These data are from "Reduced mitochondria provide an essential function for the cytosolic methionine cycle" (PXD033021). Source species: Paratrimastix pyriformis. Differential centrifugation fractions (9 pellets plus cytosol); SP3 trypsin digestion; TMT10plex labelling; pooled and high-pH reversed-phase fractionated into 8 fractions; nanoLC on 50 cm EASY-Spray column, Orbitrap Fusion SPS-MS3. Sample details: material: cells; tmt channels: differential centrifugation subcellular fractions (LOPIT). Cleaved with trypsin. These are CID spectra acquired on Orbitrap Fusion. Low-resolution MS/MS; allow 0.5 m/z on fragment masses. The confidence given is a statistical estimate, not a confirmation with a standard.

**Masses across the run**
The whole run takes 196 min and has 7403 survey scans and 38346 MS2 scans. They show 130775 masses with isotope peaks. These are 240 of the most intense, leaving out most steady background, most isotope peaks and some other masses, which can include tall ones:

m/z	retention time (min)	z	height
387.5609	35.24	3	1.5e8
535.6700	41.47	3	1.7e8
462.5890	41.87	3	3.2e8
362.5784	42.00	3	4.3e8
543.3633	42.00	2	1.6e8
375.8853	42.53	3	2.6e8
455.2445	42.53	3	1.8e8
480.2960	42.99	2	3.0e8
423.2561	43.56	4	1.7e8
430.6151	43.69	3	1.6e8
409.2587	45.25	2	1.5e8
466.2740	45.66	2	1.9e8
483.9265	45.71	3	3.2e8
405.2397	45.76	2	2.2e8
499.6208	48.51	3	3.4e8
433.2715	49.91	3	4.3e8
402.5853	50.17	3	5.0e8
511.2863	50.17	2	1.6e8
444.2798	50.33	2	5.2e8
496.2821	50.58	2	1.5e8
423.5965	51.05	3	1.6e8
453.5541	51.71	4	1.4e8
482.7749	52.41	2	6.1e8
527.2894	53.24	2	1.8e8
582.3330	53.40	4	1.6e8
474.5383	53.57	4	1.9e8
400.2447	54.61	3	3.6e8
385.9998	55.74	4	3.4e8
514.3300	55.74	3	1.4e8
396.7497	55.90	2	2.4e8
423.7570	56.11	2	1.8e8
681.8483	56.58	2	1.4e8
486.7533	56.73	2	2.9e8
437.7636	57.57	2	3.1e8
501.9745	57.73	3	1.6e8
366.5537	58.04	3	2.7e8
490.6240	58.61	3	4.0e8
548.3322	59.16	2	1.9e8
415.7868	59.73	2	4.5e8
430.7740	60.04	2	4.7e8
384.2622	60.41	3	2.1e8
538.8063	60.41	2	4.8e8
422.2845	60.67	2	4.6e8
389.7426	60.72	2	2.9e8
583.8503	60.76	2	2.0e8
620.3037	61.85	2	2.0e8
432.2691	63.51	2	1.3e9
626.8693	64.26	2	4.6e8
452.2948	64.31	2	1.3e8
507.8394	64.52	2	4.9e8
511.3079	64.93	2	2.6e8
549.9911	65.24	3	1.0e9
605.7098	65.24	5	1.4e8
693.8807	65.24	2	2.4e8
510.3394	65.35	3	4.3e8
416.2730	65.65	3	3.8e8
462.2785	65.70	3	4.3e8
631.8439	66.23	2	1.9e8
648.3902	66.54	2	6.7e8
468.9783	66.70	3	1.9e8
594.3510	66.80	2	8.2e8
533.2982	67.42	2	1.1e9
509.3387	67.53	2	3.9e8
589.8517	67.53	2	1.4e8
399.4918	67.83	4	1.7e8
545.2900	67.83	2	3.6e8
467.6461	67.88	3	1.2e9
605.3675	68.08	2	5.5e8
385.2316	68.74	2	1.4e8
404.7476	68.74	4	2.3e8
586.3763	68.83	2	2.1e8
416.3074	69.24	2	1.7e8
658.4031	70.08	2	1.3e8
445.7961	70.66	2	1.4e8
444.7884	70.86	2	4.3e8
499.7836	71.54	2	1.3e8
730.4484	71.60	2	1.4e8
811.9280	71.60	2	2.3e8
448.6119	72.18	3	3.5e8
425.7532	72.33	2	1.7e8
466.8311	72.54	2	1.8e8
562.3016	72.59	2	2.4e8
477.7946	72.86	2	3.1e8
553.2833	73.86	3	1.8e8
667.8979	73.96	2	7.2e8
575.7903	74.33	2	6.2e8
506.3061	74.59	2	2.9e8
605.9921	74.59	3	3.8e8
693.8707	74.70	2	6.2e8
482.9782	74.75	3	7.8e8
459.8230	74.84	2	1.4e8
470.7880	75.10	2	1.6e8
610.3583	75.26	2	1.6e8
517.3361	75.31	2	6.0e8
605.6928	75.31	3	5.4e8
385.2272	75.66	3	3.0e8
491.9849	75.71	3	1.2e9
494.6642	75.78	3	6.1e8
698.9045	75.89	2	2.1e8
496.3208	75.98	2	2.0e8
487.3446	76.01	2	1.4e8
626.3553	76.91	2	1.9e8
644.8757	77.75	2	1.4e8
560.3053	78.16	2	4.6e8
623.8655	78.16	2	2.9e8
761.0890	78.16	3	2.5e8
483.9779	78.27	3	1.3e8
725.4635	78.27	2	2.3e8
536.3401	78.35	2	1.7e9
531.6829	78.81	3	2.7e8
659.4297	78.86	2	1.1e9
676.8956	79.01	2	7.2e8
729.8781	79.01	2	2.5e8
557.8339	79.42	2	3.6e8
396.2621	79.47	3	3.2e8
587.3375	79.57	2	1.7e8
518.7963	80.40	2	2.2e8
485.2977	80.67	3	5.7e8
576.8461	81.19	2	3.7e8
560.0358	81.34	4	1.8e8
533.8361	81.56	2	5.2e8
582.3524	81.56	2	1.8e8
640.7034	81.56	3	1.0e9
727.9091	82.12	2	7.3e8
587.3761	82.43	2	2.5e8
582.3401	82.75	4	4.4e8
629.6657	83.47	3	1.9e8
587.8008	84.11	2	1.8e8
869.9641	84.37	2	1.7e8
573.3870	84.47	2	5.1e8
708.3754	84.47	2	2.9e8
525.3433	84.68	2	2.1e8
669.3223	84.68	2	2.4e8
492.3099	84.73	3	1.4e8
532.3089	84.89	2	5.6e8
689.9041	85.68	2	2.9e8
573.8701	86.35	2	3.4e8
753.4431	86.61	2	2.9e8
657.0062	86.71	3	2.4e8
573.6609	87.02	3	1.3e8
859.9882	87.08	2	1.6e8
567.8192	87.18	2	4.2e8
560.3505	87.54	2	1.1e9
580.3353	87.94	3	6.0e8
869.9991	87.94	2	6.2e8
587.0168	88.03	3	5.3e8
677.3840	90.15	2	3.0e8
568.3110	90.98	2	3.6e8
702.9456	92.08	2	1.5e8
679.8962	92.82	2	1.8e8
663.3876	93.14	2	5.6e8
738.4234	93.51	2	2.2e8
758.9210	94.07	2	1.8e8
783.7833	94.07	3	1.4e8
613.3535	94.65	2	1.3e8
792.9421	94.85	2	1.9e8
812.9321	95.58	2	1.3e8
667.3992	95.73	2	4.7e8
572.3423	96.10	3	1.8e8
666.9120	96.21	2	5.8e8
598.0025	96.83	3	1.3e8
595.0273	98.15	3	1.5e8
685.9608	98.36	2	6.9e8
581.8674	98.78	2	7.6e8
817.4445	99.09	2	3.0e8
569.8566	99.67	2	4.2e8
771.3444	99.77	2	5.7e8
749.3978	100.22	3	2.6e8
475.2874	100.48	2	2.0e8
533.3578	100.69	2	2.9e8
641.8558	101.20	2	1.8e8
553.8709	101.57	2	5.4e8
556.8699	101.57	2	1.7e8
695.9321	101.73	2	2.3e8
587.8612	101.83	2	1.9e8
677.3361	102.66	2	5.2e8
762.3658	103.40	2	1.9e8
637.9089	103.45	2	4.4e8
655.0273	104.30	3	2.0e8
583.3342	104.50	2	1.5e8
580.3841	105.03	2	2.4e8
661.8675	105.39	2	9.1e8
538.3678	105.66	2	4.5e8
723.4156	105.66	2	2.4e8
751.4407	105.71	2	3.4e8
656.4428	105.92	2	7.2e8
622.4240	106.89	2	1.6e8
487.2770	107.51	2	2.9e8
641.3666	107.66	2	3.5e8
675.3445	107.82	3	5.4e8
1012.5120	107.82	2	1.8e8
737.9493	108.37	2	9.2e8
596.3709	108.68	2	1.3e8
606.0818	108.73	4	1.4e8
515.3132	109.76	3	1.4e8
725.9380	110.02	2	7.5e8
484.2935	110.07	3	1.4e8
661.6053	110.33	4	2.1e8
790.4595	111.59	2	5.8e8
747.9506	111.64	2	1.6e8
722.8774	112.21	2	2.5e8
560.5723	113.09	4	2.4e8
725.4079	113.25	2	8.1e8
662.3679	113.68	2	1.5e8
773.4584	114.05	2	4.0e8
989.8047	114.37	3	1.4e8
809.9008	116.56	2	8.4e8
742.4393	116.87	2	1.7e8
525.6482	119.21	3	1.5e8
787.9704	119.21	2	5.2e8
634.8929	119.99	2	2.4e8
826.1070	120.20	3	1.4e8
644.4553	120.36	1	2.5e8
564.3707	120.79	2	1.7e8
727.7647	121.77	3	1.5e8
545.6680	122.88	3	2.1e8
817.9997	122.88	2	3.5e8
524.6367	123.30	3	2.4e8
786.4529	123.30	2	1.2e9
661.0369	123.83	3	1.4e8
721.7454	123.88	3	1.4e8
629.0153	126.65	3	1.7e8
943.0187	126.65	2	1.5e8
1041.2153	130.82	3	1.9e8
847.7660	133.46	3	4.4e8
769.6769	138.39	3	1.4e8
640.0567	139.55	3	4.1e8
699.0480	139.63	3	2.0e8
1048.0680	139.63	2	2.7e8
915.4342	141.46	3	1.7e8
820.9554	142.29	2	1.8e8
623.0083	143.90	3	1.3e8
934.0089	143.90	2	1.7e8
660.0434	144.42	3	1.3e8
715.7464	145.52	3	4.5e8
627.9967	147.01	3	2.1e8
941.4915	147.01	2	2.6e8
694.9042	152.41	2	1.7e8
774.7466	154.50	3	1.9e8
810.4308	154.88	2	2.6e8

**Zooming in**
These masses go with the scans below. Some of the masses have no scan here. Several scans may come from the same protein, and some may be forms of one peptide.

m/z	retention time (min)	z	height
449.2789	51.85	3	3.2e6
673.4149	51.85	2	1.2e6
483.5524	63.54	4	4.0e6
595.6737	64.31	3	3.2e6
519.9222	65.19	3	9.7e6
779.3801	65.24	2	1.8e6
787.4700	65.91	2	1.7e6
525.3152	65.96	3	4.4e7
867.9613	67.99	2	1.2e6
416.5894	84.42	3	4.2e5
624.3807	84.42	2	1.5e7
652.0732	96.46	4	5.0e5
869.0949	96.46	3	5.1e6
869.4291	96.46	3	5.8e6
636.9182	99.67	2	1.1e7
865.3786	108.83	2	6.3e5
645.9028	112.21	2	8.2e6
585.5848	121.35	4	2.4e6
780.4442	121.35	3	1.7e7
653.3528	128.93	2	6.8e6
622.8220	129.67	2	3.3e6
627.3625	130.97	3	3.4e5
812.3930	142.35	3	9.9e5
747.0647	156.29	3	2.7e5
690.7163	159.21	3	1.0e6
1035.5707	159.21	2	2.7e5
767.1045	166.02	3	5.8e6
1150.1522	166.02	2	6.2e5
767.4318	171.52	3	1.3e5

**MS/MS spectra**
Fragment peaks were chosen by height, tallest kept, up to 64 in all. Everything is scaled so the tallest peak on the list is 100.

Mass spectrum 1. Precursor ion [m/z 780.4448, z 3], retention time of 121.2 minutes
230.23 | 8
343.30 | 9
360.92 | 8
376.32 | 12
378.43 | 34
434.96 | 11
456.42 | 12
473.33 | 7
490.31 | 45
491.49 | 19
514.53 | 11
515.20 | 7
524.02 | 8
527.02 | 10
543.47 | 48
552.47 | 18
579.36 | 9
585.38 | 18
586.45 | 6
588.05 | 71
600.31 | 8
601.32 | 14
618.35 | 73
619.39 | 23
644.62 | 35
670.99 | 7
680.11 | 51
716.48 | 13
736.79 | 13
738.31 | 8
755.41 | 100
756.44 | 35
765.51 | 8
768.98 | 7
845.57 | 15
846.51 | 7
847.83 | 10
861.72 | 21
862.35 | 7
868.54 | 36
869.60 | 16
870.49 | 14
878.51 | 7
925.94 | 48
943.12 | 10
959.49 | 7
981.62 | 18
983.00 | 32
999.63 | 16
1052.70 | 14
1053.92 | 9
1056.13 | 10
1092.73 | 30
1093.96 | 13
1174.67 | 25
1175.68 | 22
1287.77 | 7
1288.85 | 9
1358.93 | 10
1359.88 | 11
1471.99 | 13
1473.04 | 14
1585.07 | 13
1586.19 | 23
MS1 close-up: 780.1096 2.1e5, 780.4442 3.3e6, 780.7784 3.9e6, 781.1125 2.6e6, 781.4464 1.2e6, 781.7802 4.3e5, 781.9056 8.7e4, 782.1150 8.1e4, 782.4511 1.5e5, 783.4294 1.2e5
Interpreted peaks: 376.32 y1 +K(tmt), 490.31 y2 +N, 618.35 y3 +Q, 755.41 y4 +H, 378.43 y4(2+), 868.54 y5 +L, 434.96 y5(2+), 981.62 y6 +L, 1052.70 y7 +A, 527.02 y7(2+), 343.30 b1 +(tmt)-L, 456.42 b2 +I, 585.38 b3 +E, 716.48 b4 +M, 845.57 b5 +E, 959.49 b6 +N, 524.02 b7(2+) +S, 552.47 b8(2+) +G, 1174.67 b9 +A, 588.05 b9(2+), 1287.77 b10 +L, 644.62 b10(2+), 680.11 b11(2+) +A, 736.79 b12(2+) +L, 861.72 b14(2+) +LH, 925.94 b15(2+) +Q, 983.00 b16(2+) +N, 473.33 y2-NH3, 600.31 y3-H2O, 601.32 y3-NH3, 543.47 b8-H2O(2+), 670.99 b11-H2O(2+), 491.49 y2+i, 586.45 b3+i, 619.39 y3+i, 756.44 y4+i, 846.51 b5+i, 869.60 y5+i, 1175.68 b9+i
Shortlist:
1. (tmt)-LIEMENSGALALLHQNK(tmt)	firm, 99%

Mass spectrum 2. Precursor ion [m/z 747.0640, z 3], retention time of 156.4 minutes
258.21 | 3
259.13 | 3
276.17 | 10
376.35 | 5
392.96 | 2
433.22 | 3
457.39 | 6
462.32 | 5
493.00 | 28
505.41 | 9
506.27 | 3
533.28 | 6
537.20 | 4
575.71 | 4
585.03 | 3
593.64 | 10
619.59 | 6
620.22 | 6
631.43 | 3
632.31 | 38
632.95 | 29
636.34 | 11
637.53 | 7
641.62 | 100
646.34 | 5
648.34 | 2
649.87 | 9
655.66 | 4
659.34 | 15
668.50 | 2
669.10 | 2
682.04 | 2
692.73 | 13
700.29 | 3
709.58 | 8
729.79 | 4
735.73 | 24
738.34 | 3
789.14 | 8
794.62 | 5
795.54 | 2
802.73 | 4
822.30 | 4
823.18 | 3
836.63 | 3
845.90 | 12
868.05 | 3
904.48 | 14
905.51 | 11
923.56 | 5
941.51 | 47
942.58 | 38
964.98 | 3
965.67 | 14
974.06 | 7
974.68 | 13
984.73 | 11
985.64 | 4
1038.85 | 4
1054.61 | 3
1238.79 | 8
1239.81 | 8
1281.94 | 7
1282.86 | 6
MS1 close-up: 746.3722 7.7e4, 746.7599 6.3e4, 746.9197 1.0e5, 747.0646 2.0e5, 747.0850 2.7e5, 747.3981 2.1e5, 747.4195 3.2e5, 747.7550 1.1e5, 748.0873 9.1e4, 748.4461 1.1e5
Interpreted peaks: 376.35 y1 +K(tmt), 505.41 y2 +E, 636.34 y3 +M, 462.32 y6(2+) +TN(deam)A, 1238.79 y9 +ALM, 668.50 y10(2+) +P, 904.48 b6, 593.64 b9(2+) +PAL, 709.58 b11(2+) +MT, 649.87 b10-H2O(2+), 659.34 b10(2+) or y10-H2O(2+)
Shortlist:
1. (tmt)-FEDIGLPALMTN(deam)AMEK(tmt)	good, 85%

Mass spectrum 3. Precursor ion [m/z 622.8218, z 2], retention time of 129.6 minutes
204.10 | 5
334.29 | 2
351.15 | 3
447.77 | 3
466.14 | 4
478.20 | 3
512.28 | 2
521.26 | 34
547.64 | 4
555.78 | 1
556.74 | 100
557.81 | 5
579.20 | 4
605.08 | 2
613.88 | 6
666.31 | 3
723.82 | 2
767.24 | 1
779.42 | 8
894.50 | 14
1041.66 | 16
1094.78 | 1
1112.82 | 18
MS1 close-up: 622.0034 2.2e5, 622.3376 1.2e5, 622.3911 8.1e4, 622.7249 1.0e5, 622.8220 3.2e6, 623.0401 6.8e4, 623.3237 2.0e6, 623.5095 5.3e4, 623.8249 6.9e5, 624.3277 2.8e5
Interpreted peaks: 204.10 y2 +AN, 351.15 y3 +F, 466.14 y4 +D, 478.20 b2 +(tmt)-TF, 779.42 b5 +TSL, 894.50 b6 +D, 1041.66 b7 +F, 613.88 precursor-H2O(2+)
Shortlist:
1. (tmt)-TFTSLDFAN	firm, 99%

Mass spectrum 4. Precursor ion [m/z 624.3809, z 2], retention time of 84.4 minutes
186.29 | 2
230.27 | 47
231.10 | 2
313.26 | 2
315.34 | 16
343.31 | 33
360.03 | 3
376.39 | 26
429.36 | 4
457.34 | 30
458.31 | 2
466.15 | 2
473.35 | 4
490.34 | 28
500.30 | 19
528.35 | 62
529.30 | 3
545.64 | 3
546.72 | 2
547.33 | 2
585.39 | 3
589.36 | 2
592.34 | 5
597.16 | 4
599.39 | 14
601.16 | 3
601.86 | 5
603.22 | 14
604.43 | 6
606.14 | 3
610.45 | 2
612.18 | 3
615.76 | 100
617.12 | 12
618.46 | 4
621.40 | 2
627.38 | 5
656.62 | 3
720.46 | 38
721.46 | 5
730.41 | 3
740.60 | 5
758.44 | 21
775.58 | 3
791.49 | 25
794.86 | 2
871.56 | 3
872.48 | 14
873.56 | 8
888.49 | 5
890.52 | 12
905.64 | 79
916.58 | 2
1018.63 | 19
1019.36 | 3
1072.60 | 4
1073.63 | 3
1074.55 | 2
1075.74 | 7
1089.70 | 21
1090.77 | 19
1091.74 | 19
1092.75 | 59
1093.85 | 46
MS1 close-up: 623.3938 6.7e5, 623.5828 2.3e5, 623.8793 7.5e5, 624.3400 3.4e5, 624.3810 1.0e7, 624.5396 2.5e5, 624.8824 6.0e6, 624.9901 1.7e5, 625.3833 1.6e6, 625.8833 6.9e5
Interpreted peaks: 376.39 y1 +K(tmt), 490.34 y2 +N, 621.40 y3 +M, 720.46 y4 +V, 791.49 y5 +A, 905.64 y6 +N, 343.31 b1 +(tmt)-L, 457.34 b2 +N, 528.35 b3 +A, 627.38 b4 +V, 758.44 b5 +M, 872.48 b6 +N, 473.35 y2-NH3, 888.49 y6-NH3, 610.45 b4-NH3, 740.60 b5-H2O, 315.34 a1, 429.36 a2, 500.30 a3, 599.39 a4, 615.76 precursor-H2O(2+), 458.31 b2+i, 529.30 b3+i, 721.46 y4+i, 873.56 b6+i
Shortlist:
1. (tmt)-LNAVMNK(tmt)	firm, 99%

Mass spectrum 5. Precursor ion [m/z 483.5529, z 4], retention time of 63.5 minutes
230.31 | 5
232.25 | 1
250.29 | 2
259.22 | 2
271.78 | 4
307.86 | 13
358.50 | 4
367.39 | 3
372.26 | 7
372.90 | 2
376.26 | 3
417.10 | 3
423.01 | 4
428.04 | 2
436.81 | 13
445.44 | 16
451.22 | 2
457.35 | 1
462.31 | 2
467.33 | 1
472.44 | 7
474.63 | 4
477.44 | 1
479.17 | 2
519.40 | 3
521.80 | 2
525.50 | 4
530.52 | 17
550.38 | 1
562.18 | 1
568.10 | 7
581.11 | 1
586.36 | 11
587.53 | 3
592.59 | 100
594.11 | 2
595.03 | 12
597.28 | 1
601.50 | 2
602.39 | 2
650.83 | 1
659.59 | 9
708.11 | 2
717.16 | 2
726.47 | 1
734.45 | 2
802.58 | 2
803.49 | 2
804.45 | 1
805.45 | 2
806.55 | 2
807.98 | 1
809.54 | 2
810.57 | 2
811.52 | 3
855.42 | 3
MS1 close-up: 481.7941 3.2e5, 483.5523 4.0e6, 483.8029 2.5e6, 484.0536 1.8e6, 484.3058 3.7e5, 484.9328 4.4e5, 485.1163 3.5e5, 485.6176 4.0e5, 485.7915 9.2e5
Interpreted peaks: 376.26 y1 +K(tmt), 445.44 y4(2+) +GVK(tmt), 595.03 y7(2+) +EVA, 659.59 y8(2+) +E, 307.86 b3(2+) +(tmt)-LRD, 372.26 b4(2+) +E, 436.81 b5(2+) +E, 530.52 y6(2+) or y10(3+)
Shortlist:
1. (tmt)-LRDEEVAGVK(tmt)K(tmt)	firm, 99%

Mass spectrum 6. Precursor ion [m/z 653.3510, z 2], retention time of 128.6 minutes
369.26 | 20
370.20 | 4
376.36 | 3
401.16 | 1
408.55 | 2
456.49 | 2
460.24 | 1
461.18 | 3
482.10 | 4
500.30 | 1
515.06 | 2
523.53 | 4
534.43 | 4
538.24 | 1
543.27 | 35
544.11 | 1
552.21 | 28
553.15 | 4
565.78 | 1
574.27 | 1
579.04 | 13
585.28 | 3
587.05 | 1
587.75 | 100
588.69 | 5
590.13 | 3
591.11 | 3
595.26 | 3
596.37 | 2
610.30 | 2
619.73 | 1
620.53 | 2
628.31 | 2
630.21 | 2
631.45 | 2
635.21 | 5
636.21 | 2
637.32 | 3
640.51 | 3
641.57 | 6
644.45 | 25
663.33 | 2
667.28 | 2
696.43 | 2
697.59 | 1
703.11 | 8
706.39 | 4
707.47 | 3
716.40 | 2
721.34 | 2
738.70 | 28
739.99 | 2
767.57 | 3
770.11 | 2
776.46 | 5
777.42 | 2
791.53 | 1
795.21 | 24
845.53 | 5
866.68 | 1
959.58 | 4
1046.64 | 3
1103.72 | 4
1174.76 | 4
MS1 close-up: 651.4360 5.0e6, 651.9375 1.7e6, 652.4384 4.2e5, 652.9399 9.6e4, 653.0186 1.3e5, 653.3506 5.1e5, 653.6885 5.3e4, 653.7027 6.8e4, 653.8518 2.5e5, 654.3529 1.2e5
Against scan 1, the neutral mass is about 1033.63 Da lighter. The peaks in common include that scan's b2, b4, b5, b6 and b9.
Interpreted peaks: 461.18 y5, 721.34 y7 +ME, 456.49 b2 +(tmt)-LI, 716.40 b4 +EM, 845.53 b5 +E, 959.58 b6 +N, 1046.64 b7 +S, 1103.72 b8 +G, 1174.76 b9 +A, 644.45 precursor-H2O(2+)
Shortlist:
1. (tmt)-LIEMENSGAL	good, 90%

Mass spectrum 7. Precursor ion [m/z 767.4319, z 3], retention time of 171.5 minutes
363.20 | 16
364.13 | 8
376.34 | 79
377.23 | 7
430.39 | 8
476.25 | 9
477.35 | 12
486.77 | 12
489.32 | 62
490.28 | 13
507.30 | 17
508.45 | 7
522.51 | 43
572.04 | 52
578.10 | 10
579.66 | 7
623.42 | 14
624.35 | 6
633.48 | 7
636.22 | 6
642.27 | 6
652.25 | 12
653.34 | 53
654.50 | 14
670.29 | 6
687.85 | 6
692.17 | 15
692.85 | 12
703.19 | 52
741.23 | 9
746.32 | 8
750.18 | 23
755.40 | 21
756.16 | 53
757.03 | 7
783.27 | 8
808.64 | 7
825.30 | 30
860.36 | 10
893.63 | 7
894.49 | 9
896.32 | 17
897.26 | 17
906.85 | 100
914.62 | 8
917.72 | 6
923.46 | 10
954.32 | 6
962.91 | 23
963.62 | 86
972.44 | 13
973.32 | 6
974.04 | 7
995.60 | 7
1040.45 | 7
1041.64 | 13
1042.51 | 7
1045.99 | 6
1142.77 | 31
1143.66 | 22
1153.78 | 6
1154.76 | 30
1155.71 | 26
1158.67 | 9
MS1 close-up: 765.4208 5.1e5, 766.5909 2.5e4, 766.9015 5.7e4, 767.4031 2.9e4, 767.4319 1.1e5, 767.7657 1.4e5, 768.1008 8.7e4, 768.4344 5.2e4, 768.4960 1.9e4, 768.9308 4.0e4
Interpreted peaks: 376.34 y1 +K(tmt), 489.32 y2 +L, 652.25 y3 +Y, 896.32 y5 +DE, 995.60 y6 +V, 1158.67 y7 +Y, 746.32 b5, 972.44 b7 +LI, 522.51 b8(2+) +A, 1142.77 b9 +V, 572.04 b9(2+), 653.34 b10(2+) +Y, 703.19 b11(2+) +V, 825.30 b13(2+) +DE, 906.85 b14(2+) +Y, 962.91 b15(2+) +L, 377.23 y1+i, 490.28 y2+i, 973.32 b7+i, 1143.66 b9+i
Shortlist:
1. (tmt)-N(deam)TTAQLIAVYVDEYLK(tmt)	fair, 65%
2. (tmt)-NTTAQ(deam)LIAVYVDEYLK(tmt)	speculative, 30%
These differ only in where the modification sits.

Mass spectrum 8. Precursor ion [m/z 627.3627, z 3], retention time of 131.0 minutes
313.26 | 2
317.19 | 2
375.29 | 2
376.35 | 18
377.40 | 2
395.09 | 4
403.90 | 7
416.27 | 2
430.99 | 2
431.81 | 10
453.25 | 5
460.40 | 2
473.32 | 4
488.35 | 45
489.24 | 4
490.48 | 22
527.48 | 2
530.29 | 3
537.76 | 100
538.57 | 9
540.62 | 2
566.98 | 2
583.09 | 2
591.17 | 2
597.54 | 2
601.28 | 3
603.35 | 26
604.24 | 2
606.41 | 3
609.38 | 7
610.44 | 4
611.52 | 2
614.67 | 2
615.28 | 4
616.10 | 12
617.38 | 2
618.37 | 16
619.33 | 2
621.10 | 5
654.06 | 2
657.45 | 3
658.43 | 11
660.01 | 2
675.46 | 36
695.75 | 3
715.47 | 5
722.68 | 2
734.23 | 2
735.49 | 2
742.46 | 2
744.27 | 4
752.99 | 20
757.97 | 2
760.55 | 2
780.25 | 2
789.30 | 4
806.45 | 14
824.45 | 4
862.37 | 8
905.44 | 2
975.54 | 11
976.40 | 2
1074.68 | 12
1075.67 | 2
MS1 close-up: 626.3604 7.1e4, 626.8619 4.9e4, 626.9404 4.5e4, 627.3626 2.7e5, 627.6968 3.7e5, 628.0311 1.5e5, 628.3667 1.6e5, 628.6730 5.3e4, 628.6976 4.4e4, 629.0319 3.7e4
Interpreted peaks: 376.35 y1 +K(tmt), 490.48 y2 +N, 618.37 y3 +Q, 675.46 y4 +G, 806.45 y5 +M, 403.90 y5(2+), 905.44 y6 +V, 453.25 y6(2+), 317.19 b1 +(tmt)-S, 715.47 b5, 862.37 b6 +F, 431.81 b6(2+), 975.54 b7 +I, 488.35 b7(2+), 1074.68 b8 +V, 537.76 b8(2+), 603.35 b9(2+) +M, 752.99 b12(2+) +GQN, 473.32 y2-NH3, 657.45 y4-H2O, 658.43 y4-NH3, 377.40 y1+i, 619.33 y3+i, 976.40 b7+i, 1075.67 b8+i
Shortlist:
1. (tmt)-SAVEVFIVMGQNK(tmt)	firm, 99%

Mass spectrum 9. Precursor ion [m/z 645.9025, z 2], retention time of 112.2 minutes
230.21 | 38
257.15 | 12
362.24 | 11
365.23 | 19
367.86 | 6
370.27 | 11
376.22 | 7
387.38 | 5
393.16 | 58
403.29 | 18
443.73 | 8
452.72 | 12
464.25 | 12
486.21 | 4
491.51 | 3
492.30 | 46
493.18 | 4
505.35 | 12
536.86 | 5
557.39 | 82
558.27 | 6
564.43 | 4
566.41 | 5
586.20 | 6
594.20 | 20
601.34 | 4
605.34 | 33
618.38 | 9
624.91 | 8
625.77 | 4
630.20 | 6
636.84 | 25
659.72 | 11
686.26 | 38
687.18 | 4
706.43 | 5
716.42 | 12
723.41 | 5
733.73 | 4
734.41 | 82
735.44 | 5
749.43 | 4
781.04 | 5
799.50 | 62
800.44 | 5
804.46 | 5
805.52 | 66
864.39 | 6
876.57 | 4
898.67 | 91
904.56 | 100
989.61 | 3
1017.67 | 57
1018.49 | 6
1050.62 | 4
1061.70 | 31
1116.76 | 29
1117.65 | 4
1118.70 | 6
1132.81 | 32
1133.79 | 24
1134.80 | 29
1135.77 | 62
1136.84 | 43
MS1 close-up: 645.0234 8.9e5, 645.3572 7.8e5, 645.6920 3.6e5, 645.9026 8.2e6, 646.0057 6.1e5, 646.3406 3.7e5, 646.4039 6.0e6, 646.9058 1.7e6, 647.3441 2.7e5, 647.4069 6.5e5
Interpreted peaks: 387.38 y3 +IVR, 557.39 y5 +AV, 686.26 y6 +E, 799.50 y7 +I, 898.67 y8 +V, 393.16 b1 +(tmt)-Y, 492.30 b2 +V, 605.34 b3 +I, 734.41 b4 +E, 805.52 b5 +A, 904.56 b6 +V, 1017.67 b7 +I, 1116.76 b8 +V, 257.15 y2-NH3, 370.27 y3-NH3, 716.42 b4-H2O, 365.23 a1, 464.25 a2, 706.43 a4, 876.57 a6, 989.61 a7, 636.84 precursor-H2O(2+), 493.18 b2+i, 558.27 y5+i, 687.18 y6+i, 735.44 b4+i, 800.44 y7+i, 1018.49 b7+i, 1117.65 b8+i
Shortlist:
1. (tmt)-YVIEAVIVR	firm, 99%

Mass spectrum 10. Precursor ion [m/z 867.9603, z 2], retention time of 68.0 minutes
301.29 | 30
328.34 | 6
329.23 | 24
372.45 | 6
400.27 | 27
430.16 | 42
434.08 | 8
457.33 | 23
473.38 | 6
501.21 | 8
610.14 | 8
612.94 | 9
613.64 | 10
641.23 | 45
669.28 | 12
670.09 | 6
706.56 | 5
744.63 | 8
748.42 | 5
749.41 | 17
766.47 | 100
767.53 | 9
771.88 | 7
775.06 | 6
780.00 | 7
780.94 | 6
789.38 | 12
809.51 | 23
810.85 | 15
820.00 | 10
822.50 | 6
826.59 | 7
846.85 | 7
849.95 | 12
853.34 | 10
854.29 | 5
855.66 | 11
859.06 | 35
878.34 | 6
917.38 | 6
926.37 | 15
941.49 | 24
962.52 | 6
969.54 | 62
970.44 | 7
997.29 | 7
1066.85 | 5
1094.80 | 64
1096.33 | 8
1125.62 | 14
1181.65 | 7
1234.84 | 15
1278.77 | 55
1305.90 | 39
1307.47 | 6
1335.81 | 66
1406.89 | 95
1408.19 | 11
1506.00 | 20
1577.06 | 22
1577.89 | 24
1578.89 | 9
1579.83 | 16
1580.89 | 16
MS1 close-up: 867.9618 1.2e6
Interpreted peaks: 430.16 y4, 501.21 y5 +A, 669.28 y7 +PA, 766.47 y8 +P, 926.37 y9 +C(cam), 1094.80 y11 +PA, 1181.65 y12 +S, 1278.77 y13 +P, 1335.81 y14 +G, 1406.89 y15 +A, 329.23 b1 +(tmt)-V, 400.27 b2 +A, 457.33 b3 +G, 641.23 b5 +PS, 809.51 b7 +PA, 969.54 b8 +C(cam), 1234.84 b11 +PPA, 1305.90 b12 +A, 748.42 y8-H2O, 749.41 y8-NH3, 301.29 a1, 372.45 a2, 941.49 a8, 859.06 precursor-H2O(2+), 670.09 y7+i, 767.53 y8+i, 970.44 b8+i
Shortlist:
1. (tmt)-VAGPSPAC(cam)PPAAPASR	firm, 99%

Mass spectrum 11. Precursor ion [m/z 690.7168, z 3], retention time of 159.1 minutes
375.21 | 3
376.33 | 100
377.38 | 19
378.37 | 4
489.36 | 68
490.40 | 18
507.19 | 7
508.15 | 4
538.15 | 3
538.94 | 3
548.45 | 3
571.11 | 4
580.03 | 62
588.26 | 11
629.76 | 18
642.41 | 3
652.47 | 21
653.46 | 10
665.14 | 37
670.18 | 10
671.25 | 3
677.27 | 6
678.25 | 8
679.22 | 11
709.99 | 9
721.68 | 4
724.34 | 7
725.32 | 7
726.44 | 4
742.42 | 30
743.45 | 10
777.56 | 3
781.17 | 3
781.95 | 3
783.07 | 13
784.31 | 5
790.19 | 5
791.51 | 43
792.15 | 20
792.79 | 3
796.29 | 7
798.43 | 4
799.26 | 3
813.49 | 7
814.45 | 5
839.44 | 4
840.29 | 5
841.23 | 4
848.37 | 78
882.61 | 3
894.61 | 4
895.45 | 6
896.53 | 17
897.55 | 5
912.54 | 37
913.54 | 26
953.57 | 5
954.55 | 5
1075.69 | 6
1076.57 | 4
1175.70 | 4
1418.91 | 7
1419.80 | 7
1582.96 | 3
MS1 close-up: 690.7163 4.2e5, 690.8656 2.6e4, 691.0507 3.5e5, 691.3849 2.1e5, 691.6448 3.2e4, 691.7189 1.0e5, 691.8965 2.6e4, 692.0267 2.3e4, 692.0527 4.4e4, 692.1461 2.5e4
Interpreted peaks: 376.33 y1 +K(tmt), 489.36 y2 +L, 652.47 y3 +Y, 896.53 y5 +DE, 580.03 y7(2+) +YV, 629.76 y8(2+) +V, 665.14 y9(2+) +A, 721.68 y10(2+) +I, 742.42 b7, 813.49 b8 +A, 912.54 b9 +V, 1075.69 b10 +Y, 588.26 b11(2+) +V, 709.99 b13(2+) +DE, 791.51 b14(2+) +Y, 848.37 b15(2+) +L, 724.34 b7-H2O, 894.61 b9-H2O, 377.38 y1+i, 490.40 y2+i, 653.46 y3+i, 743.45 b7+i, 897.55 y5+i, 913.54 b9+i, 1076.57 b10+i
Shortlist:
1. NTTAQLIAVYVDEYLK(tmt)	firm, 99%

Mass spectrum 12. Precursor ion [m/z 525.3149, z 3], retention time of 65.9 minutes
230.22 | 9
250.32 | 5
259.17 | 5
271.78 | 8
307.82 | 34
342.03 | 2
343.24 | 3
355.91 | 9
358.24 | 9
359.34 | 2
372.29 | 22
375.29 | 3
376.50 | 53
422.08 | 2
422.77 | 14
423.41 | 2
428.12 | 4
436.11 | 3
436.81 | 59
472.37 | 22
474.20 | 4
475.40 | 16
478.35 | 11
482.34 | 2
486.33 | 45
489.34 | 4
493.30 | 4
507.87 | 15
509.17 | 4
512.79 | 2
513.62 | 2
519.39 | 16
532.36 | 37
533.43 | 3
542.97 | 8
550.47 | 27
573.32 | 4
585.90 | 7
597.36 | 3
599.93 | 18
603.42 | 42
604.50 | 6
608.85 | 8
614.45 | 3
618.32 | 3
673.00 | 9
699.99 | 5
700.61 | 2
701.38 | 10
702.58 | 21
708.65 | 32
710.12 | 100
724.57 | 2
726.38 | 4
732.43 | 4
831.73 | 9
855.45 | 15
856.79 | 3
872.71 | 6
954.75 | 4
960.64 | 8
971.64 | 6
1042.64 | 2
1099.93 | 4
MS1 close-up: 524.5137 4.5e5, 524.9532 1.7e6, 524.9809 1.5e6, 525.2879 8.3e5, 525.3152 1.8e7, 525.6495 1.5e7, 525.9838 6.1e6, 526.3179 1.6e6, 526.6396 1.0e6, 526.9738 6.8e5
Against scan 5, the neutral mass is about 357.26 Da lighter. Recurring here: scan 5's b3(2+), b4(2+), b5(2+) and y1.
Interpreted peaks: 376.50 y1 +K(tmt), 475.40 y2 +V, 532.36 y3 +G, 603.42 y4 +A, 702.58 y5 +V, 831.73 y6 +E, 960.64 y7 +E, 343.24 b1 +(tmt)-L, 250.32 b2(2+) +R, 614.45 b3 +D, 307.82 b3(2+), 372.29 b4(2+) +E, 872.71 b5 +E, 436.81 b5(2+), 971.64 b6 +V, 486.33 b6(2+), 1042.64 b7 +A, 550.47 b8(2+) +G, 599.93 b9(2+) +V, 358.24 y1-H2O, 482.34 b2-NH3, 597.36 b3-NH3, 726.38 b4-NH3, 519.39 precursor-H2O(3+), 359.34 y1-H2O+i, 533.43 y3+i, 604.50 y4+i
Shortlist:
1. (tmt)-LRDEEVAGVK(tmt)	firm, 99%

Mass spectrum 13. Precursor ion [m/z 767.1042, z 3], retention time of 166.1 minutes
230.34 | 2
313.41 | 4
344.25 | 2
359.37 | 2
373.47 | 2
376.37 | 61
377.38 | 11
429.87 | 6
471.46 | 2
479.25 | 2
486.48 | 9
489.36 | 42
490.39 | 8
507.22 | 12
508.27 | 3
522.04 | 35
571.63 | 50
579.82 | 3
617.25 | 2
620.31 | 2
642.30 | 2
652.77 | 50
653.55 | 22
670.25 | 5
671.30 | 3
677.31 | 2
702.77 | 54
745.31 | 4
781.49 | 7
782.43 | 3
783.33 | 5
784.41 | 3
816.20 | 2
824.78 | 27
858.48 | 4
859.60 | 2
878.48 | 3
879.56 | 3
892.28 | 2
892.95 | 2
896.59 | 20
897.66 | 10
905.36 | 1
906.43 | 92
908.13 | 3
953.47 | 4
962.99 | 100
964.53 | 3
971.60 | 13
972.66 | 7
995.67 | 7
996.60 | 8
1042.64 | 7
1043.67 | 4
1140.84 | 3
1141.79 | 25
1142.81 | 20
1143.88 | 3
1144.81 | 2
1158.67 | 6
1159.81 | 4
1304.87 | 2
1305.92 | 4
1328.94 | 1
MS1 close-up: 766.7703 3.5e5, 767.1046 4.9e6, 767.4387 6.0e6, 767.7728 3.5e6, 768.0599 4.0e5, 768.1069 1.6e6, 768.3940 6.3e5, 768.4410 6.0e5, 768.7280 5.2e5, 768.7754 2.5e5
Relative to scan 11, the neutral mass is about 229.16 Da heavier. Shared peaks include scan 11's y1, y2, y5 and y7(2+). Moved by the same mass, divided by the ion's charge: that scan's b7 to 971.60, b8 to 1042.64, b9 to 1141.79, b10 to 1304.87, b11(2+) to 702.77.
Interpreted peaks: 376.37 y1 +K(tmt), 489.36 y2 +L, 781.49 y4 +EY, 896.59 y5 +D, 995.67 y6 +V, 1158.67 y7 +Y, 579.82 y7(2+), 344.25 b1 +(tmt)-N, 858.48 b6, 971.60 b7 +I, 486.48 b7(2+), 1042.64 b8 +A, 522.04 b8(2+), 1141.79 b9 +V, 571.63 b9(2+), 1304.87 b10 +Y, 652.77 b10(2+), 702.77 b11(2+) +V, 824.78 b13(2+) +DE, 906.43 b14(2+) +Y, 962.99 b15(2+) +L, 359.37 y1-NH3, 471.46 y2-H2O, 878.48 y5-H2O, 377.38 y1+i, 490.39 y2+i, 782.43 y4+i, 859.60 b6+i, 897.66 y5+i, 972.66 b7+i, 1043.67 b8+i, 1142.81 b9+i, 1159.81 y7+i
Shortlist:
1. (tmt)-NTTAQLIAVYVDEYLK(tmt)	firm, 99%

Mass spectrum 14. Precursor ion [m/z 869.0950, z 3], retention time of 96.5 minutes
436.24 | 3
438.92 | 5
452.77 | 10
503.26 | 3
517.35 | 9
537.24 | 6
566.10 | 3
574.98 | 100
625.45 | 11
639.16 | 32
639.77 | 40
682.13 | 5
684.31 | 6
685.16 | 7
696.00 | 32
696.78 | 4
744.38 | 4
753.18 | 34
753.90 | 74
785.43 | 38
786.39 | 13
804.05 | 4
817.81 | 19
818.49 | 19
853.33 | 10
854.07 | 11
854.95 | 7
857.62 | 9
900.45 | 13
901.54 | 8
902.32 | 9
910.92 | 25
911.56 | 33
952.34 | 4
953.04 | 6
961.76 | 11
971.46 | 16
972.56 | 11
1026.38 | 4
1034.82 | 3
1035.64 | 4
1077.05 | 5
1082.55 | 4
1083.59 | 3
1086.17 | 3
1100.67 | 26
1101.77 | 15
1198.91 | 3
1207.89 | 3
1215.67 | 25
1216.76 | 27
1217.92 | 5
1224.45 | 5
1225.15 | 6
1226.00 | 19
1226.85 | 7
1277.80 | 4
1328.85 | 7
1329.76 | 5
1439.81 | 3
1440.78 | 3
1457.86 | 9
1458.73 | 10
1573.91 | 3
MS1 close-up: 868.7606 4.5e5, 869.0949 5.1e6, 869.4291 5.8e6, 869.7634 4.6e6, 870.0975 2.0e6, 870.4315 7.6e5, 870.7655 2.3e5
Interpreted peaks: 436.24 y3 +FNR, 537.24 y4 +T, 684.31 y5 +F, 785.43 y6 +T, 900.45 y7 +D, 971.46 y8 +A, 1100.67 y9 +E, 1215.67 y10 +D, 452.77 b4(2+), 517.35 b5(2+) +E, 574.98 b6(2+) +D, 1277.80 b7 +E, 639.77 b7(2+), 696.00 b8(2+) +I, 753.18 b9(2+) +D, 817.81 b10(2+) +E, 853.33 b11(2+) +A, 910.92 b12(2+) +D, 961.76 b13(2+) +T, 1082.55 y9-H2O, 744.38 b9-H2O(2+), 786.39 y6+i, 901.54 y7+i, 972.56 y8+i, 1083.59 y9-H2O+i, 1101.77 y9+i
Shortlist:
1. (tmt)-K(tmt)STEEDEIDEADTFTFNR	firm, 99%

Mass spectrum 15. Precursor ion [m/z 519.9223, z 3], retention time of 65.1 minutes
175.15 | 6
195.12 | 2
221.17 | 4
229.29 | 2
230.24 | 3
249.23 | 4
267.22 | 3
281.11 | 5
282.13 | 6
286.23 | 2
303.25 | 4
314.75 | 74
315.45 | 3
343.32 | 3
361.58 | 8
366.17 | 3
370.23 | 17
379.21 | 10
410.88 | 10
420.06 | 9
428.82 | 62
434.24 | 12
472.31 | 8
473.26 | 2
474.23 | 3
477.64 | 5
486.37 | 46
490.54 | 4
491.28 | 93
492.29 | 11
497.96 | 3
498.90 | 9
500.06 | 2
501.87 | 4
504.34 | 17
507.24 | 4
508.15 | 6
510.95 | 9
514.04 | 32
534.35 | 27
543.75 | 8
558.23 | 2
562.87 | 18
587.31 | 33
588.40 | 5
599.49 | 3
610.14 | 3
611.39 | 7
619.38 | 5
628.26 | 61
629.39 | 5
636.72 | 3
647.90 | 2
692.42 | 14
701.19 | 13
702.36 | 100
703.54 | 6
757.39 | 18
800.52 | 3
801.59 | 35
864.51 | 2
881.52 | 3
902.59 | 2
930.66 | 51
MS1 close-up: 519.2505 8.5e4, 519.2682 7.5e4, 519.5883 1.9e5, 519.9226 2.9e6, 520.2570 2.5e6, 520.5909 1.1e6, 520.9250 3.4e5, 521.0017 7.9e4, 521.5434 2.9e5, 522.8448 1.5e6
Interpreted peaks: 175.15 y1 +R, 303.25 y2 +Q, 434.24 y3 +M, 491.28 y4 +G, 314.75 y5(2+) +H, 757.39 y6 +E, 379.21 y6(2+), 428.82 y7(2+) +V, 486.37 y8(2+) +D, 543.75 y9(2+) +D, 343.32 b1 +(tmt)-L, 472.31 b2 +E, 587.31 b3 +D, 702.36 b4 +D, 801.59 b5 +V, 534.35 b7(2+) +EH, 562.87 b8(2+) +G, 692.42 b10(2+) +MQ, 474.23 y4-NH3, 370.23 y6-H2O(2+), 628.26 y5 or b9(2+), 514.04 precursor-H2O(3+), 492.29 y4+i, 588.40 b3+i, 703.54 b4+i
Shortlist:
1. (tmt)-LEDDVEHGMQR	firm, 99%

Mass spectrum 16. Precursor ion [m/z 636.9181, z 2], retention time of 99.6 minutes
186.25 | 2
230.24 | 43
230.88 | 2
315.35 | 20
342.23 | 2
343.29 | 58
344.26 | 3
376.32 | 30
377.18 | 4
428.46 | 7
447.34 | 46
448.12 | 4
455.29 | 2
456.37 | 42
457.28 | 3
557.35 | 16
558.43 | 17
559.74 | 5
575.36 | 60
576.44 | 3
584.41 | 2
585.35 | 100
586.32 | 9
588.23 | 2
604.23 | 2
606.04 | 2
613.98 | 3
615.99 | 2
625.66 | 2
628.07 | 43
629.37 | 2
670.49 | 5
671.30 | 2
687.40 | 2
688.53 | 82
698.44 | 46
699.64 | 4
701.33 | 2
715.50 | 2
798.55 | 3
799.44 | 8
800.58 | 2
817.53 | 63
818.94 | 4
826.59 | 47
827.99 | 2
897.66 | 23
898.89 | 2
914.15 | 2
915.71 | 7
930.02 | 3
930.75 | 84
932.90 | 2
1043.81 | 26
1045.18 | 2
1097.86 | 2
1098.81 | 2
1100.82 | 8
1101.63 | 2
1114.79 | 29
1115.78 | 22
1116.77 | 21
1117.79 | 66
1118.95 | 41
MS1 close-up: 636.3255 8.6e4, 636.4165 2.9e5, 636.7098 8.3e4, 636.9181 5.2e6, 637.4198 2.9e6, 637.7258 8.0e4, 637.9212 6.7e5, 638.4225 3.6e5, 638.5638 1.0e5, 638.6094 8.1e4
Interpreted peaks: 376.32 y1 +K(tmt), 447.34 y2 +A, 575.36 y3 +Q, 688.53 y4 +I, 817.53 y5 +E, 930.75 y6 +L, 343.29 b1 +(tmt)-L, 456.37 b2 +L, 585.35 b3 +E, 698.44 b4 +I, 826.59 b5 +Q, 897.66 b6 +A, 558.43 y3-NH3, 799.44 y5-H2O, 315.35 a1, 428.46 a2, 798.55 a5, 557.35 y3-H2O or a3, 628.07 precursor-H2O(2+), 377.18 y1+i, 457.28 b2+i, 576.44 y3+i, 586.32 b3+i
Shortlist:
1. (tmt)-LLEIQAK(tmt)	fair, 80%
2. (tmt)-ILELQAK(tmt)	speculative, 15%
These differ only by I and L, which have the same mass.

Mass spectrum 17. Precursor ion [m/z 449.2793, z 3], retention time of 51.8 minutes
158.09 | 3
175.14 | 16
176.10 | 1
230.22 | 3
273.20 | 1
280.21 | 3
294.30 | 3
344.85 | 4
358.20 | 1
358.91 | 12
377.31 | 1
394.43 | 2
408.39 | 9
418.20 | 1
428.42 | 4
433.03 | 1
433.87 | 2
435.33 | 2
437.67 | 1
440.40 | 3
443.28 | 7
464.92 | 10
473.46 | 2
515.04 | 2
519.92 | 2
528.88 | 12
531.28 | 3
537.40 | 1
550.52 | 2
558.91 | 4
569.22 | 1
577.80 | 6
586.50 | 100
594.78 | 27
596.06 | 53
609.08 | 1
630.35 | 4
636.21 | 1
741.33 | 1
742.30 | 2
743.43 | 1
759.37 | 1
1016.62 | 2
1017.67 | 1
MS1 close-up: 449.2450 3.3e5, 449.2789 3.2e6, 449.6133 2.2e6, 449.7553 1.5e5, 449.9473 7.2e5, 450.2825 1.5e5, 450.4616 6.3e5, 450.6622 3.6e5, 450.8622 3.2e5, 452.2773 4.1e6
Interpreted peaks: 175.14 y1 +R, 531.28 y4 +LQD, 630.35 y5 +V, 294.30 b1(2+) +(tmt)-K(tmt), 358.91 b2(2+) +E, 408.39 b3(2+) +V, 464.92 b4(2+) +L, 528.88 b5(2+) +Q, 586.50 b6(2+) +D, 158.09 y1-NH3, 443.28 precursor-H2O(3+)
Shortlist:
1. (tmt)-K(tmt)EVLQDR	firm, 99%

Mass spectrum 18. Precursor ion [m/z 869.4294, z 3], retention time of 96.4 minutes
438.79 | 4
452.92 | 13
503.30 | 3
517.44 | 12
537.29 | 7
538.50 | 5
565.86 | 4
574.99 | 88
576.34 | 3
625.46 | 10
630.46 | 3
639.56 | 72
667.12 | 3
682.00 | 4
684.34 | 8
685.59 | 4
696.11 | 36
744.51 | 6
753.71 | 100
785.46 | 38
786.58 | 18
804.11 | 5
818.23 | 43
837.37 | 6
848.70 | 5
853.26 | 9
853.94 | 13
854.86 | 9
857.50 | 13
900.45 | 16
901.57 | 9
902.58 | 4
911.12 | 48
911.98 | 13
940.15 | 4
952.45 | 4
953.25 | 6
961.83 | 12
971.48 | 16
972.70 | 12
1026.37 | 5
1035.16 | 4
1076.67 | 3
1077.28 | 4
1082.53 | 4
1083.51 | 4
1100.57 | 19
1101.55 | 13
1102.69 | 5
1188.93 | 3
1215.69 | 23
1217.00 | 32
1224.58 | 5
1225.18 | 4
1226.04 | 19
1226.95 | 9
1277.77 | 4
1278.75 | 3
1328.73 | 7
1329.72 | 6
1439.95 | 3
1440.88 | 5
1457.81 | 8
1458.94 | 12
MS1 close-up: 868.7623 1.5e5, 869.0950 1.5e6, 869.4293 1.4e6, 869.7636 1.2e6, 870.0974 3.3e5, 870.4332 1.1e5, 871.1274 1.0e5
Interpreted peaks: 537.29 y4, 684.34 y5 +F, 785.46 y6 +T, 900.45 y7 +D, 971.48 y8 +A, 1100.57 y9 +E, 1215.69 y10 +D, 1328.73 y11 +I, 1457.81 y12 +E, 452.92 b4(2+), 517.44 b5(2+) +E, 574.99 b6(2+) +D, 1277.77 b7 +E, 639.56 b7(2+), 696.11 b8(2+) +I, 753.71 b9(2+) +D, 818.23 b10(2+) +E, 853.26 b11(2+) +A, 911.12 b12(2+) +D, 961.83 b13(2+) +T, 1035.16 b14(2+) +F, 1082.53 y9-H2O, 1083.51 y9-NH3, 744.51 b9-H2O(2+), 1076.67 b15-H2O(2+), 786.58 y6+i, 901.57 y7+i, 1101.55 y9+i, 1278.75 b7+i, 1329.72 y11+i
Shortlist:
1. (tmt)-K(tmt)STEEDEIDEADTFTFNR as its M+1 isotope	firm, 99%

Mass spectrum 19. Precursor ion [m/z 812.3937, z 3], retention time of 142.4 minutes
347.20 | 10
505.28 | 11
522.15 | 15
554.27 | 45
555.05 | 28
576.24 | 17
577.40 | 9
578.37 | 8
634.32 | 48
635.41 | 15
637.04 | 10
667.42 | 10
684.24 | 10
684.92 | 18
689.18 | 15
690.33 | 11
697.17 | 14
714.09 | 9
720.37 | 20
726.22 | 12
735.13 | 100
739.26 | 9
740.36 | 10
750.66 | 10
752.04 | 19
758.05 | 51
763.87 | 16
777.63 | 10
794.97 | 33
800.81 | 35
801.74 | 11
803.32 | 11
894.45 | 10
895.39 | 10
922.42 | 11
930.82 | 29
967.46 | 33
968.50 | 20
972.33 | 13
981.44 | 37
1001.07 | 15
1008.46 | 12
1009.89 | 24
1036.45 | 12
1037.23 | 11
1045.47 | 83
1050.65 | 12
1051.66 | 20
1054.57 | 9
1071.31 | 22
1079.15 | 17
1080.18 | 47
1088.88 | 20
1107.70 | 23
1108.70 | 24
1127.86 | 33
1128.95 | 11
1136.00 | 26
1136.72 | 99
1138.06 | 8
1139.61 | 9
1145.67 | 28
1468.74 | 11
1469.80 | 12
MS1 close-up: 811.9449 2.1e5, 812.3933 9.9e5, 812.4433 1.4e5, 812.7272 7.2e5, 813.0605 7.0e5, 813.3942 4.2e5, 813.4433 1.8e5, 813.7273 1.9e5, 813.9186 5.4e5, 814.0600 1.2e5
Interpreted peaks: none made
Shortlist: no confident match

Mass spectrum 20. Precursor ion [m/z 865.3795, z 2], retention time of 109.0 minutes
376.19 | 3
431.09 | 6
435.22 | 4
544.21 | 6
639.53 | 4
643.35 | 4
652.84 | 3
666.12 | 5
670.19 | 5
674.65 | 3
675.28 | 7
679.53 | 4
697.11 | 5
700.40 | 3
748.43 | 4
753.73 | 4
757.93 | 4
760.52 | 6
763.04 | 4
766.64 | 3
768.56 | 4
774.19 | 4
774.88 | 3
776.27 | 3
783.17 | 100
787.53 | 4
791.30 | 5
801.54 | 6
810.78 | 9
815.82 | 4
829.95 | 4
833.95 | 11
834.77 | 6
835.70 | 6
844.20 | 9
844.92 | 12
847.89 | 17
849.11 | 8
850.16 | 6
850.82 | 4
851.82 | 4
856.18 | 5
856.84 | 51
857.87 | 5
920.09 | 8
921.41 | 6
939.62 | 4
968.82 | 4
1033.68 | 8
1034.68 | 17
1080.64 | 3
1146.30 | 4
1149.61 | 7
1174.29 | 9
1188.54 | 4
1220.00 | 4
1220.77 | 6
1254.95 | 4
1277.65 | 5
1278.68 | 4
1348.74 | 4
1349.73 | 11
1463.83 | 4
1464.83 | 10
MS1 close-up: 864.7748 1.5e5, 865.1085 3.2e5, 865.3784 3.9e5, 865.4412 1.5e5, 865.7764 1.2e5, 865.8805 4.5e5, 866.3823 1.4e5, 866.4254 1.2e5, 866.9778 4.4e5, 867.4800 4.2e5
Interpreted peaks: 810.78 y7, 939.62 y8 +E, 1033.68 b7, 1277.65 b9 +DE, 1348.74 b10 +A, 1463.83 b11 +D, 679.53 y6-H2O, 856.84 precursor-H2O(2+), 1278.68 b9+i
Shortlist:
1. (tmt)-STEEDEIDEADTF	firm, 99%

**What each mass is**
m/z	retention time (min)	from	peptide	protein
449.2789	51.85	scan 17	(tmt)-K(tmt)EVLQDR	Cullin 1 (A0ABQ8UQZ9)
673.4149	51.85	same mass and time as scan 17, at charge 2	(tmt)-K(tmt)EVLQDR	Cullin 1 (A0ABQ8UQZ9)
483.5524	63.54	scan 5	(tmt)-LRDEEVAGVK(tmt)K(tmt)	Cullin 1 (A0ABQ8UQZ9)
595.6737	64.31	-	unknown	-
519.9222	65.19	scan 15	(tmt)-LEDDVEHGMQR	Cullin 1 (A0ABQ8UQZ9)
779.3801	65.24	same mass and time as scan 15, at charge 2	(tmt)-LEDDVEHGMQR	Cullin 1 (A0ABQ8UQZ9)
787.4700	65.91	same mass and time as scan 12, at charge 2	(tmt)-LRDEEVAGVK(tmt)	Cullin 1 (A0ABQ8UQZ9)
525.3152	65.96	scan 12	(tmt)-LRDEEVAGVK(tmt)	Cullin 1 (A0ABQ8UQZ9)
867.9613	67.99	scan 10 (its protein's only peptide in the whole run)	(tmt)-VAGPSPAC(cam)PPAAPASR	C2HC/C3H-type domain-containing protein (A0ABQ8UDZ6) (rests on one peptide)
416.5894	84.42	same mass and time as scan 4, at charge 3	(tmt)-LNAVMNK(tmt)	Cullin 1 (A0ABQ8UQZ9)
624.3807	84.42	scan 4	(tmt)-LNAVMNK(tmt)	Cullin 1 (A0ABQ8UQZ9)
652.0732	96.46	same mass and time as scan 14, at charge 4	(tmt)-K(tmt)STEEDEIDEADTFTFNR	Cullin 1 (A0ABQ8UQZ9)
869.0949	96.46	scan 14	(tmt)-K(tmt)STEEDEIDEADTFTFNR	Cullin 1 (A0ABQ8UQZ9)
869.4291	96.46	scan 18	(tmt)-K(tmt)STEEDEIDEADTFTFNR as its M+1 isotope	Cullin 1 (A0ABQ8UQZ9)
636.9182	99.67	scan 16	(tmt)-LLEIQAK(tmt) (I or L uncertain)	Cullin 1 (A0ABQ8UQZ9)
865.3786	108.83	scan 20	(tmt)-STEEDEIDEADTF	Cullin 1 (A0ABQ8UQZ9)
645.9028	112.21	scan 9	(tmt)-YVIEAVIVR	Cullin 1 (A0ABQ8UQZ9)
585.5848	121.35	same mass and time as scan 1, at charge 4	(tmt)-LIEMENSGALALLHQNK(tmt)	Cullin 1 (A0ABQ8UQZ9)
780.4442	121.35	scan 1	(tmt)-LIEMENSGALALLHQNK(tmt)	Cullin 1 (A0ABQ8UQZ9)
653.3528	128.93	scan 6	(tmt)-LIEMENSGAL	Cullin 1 (A0ABQ8UQZ9)
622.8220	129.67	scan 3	(tmt)-TFTSLDFAN	Cullin 1 (A0ABQ8UQZ9)
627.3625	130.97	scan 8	(tmt)-SAVEVFIVMGQNK(tmt)	Cullin 1 (A0ABQ8UQZ9)
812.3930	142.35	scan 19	unknown	-
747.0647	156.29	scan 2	(tmt)-FEDIGLPALMTN(deam)AMEK(tmt)	Cullin 1 (A0ABQ8UQZ9)
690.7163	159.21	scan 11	NTTAQLIAVYVDEYLK(tmt)	Cullin 1 (A0ABQ8UQZ9)
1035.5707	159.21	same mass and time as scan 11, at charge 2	NTTAQLIAVYVDEYLK(tmt)	Cullin 1 (A0ABQ8UQZ9)
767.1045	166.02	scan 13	(tmt)-NTTAQLIAVYVDEYLK(tmt)	Cullin 1 (A0ABQ8UQZ9)
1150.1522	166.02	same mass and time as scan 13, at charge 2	(tmt)-NTTAQLIAVYVDEYLK(tmt)	Cullin 1 (A0ABQ8UQZ9)
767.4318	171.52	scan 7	(tmt)-N(deam)TTAQLIAVYVDEYLK(tmt) (site uncertain)	Cullin 1 (A0ABQ8UQZ9)

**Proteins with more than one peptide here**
- Scans 1, 2, 3, 4, 5, 6, 7, 8, 9, 11, 12, 13, 14, 15, 16, 17, 18 and 20: 15 peptides of Cullin 1 (PAPYR_2292, A0ABQ8UQZ9). These scans cover residues 68-87, 226-238, 301-307, 317-333, 390-396, 430-445, 566-581, 672-689, 706-722 and 724-732 of its 790 residues.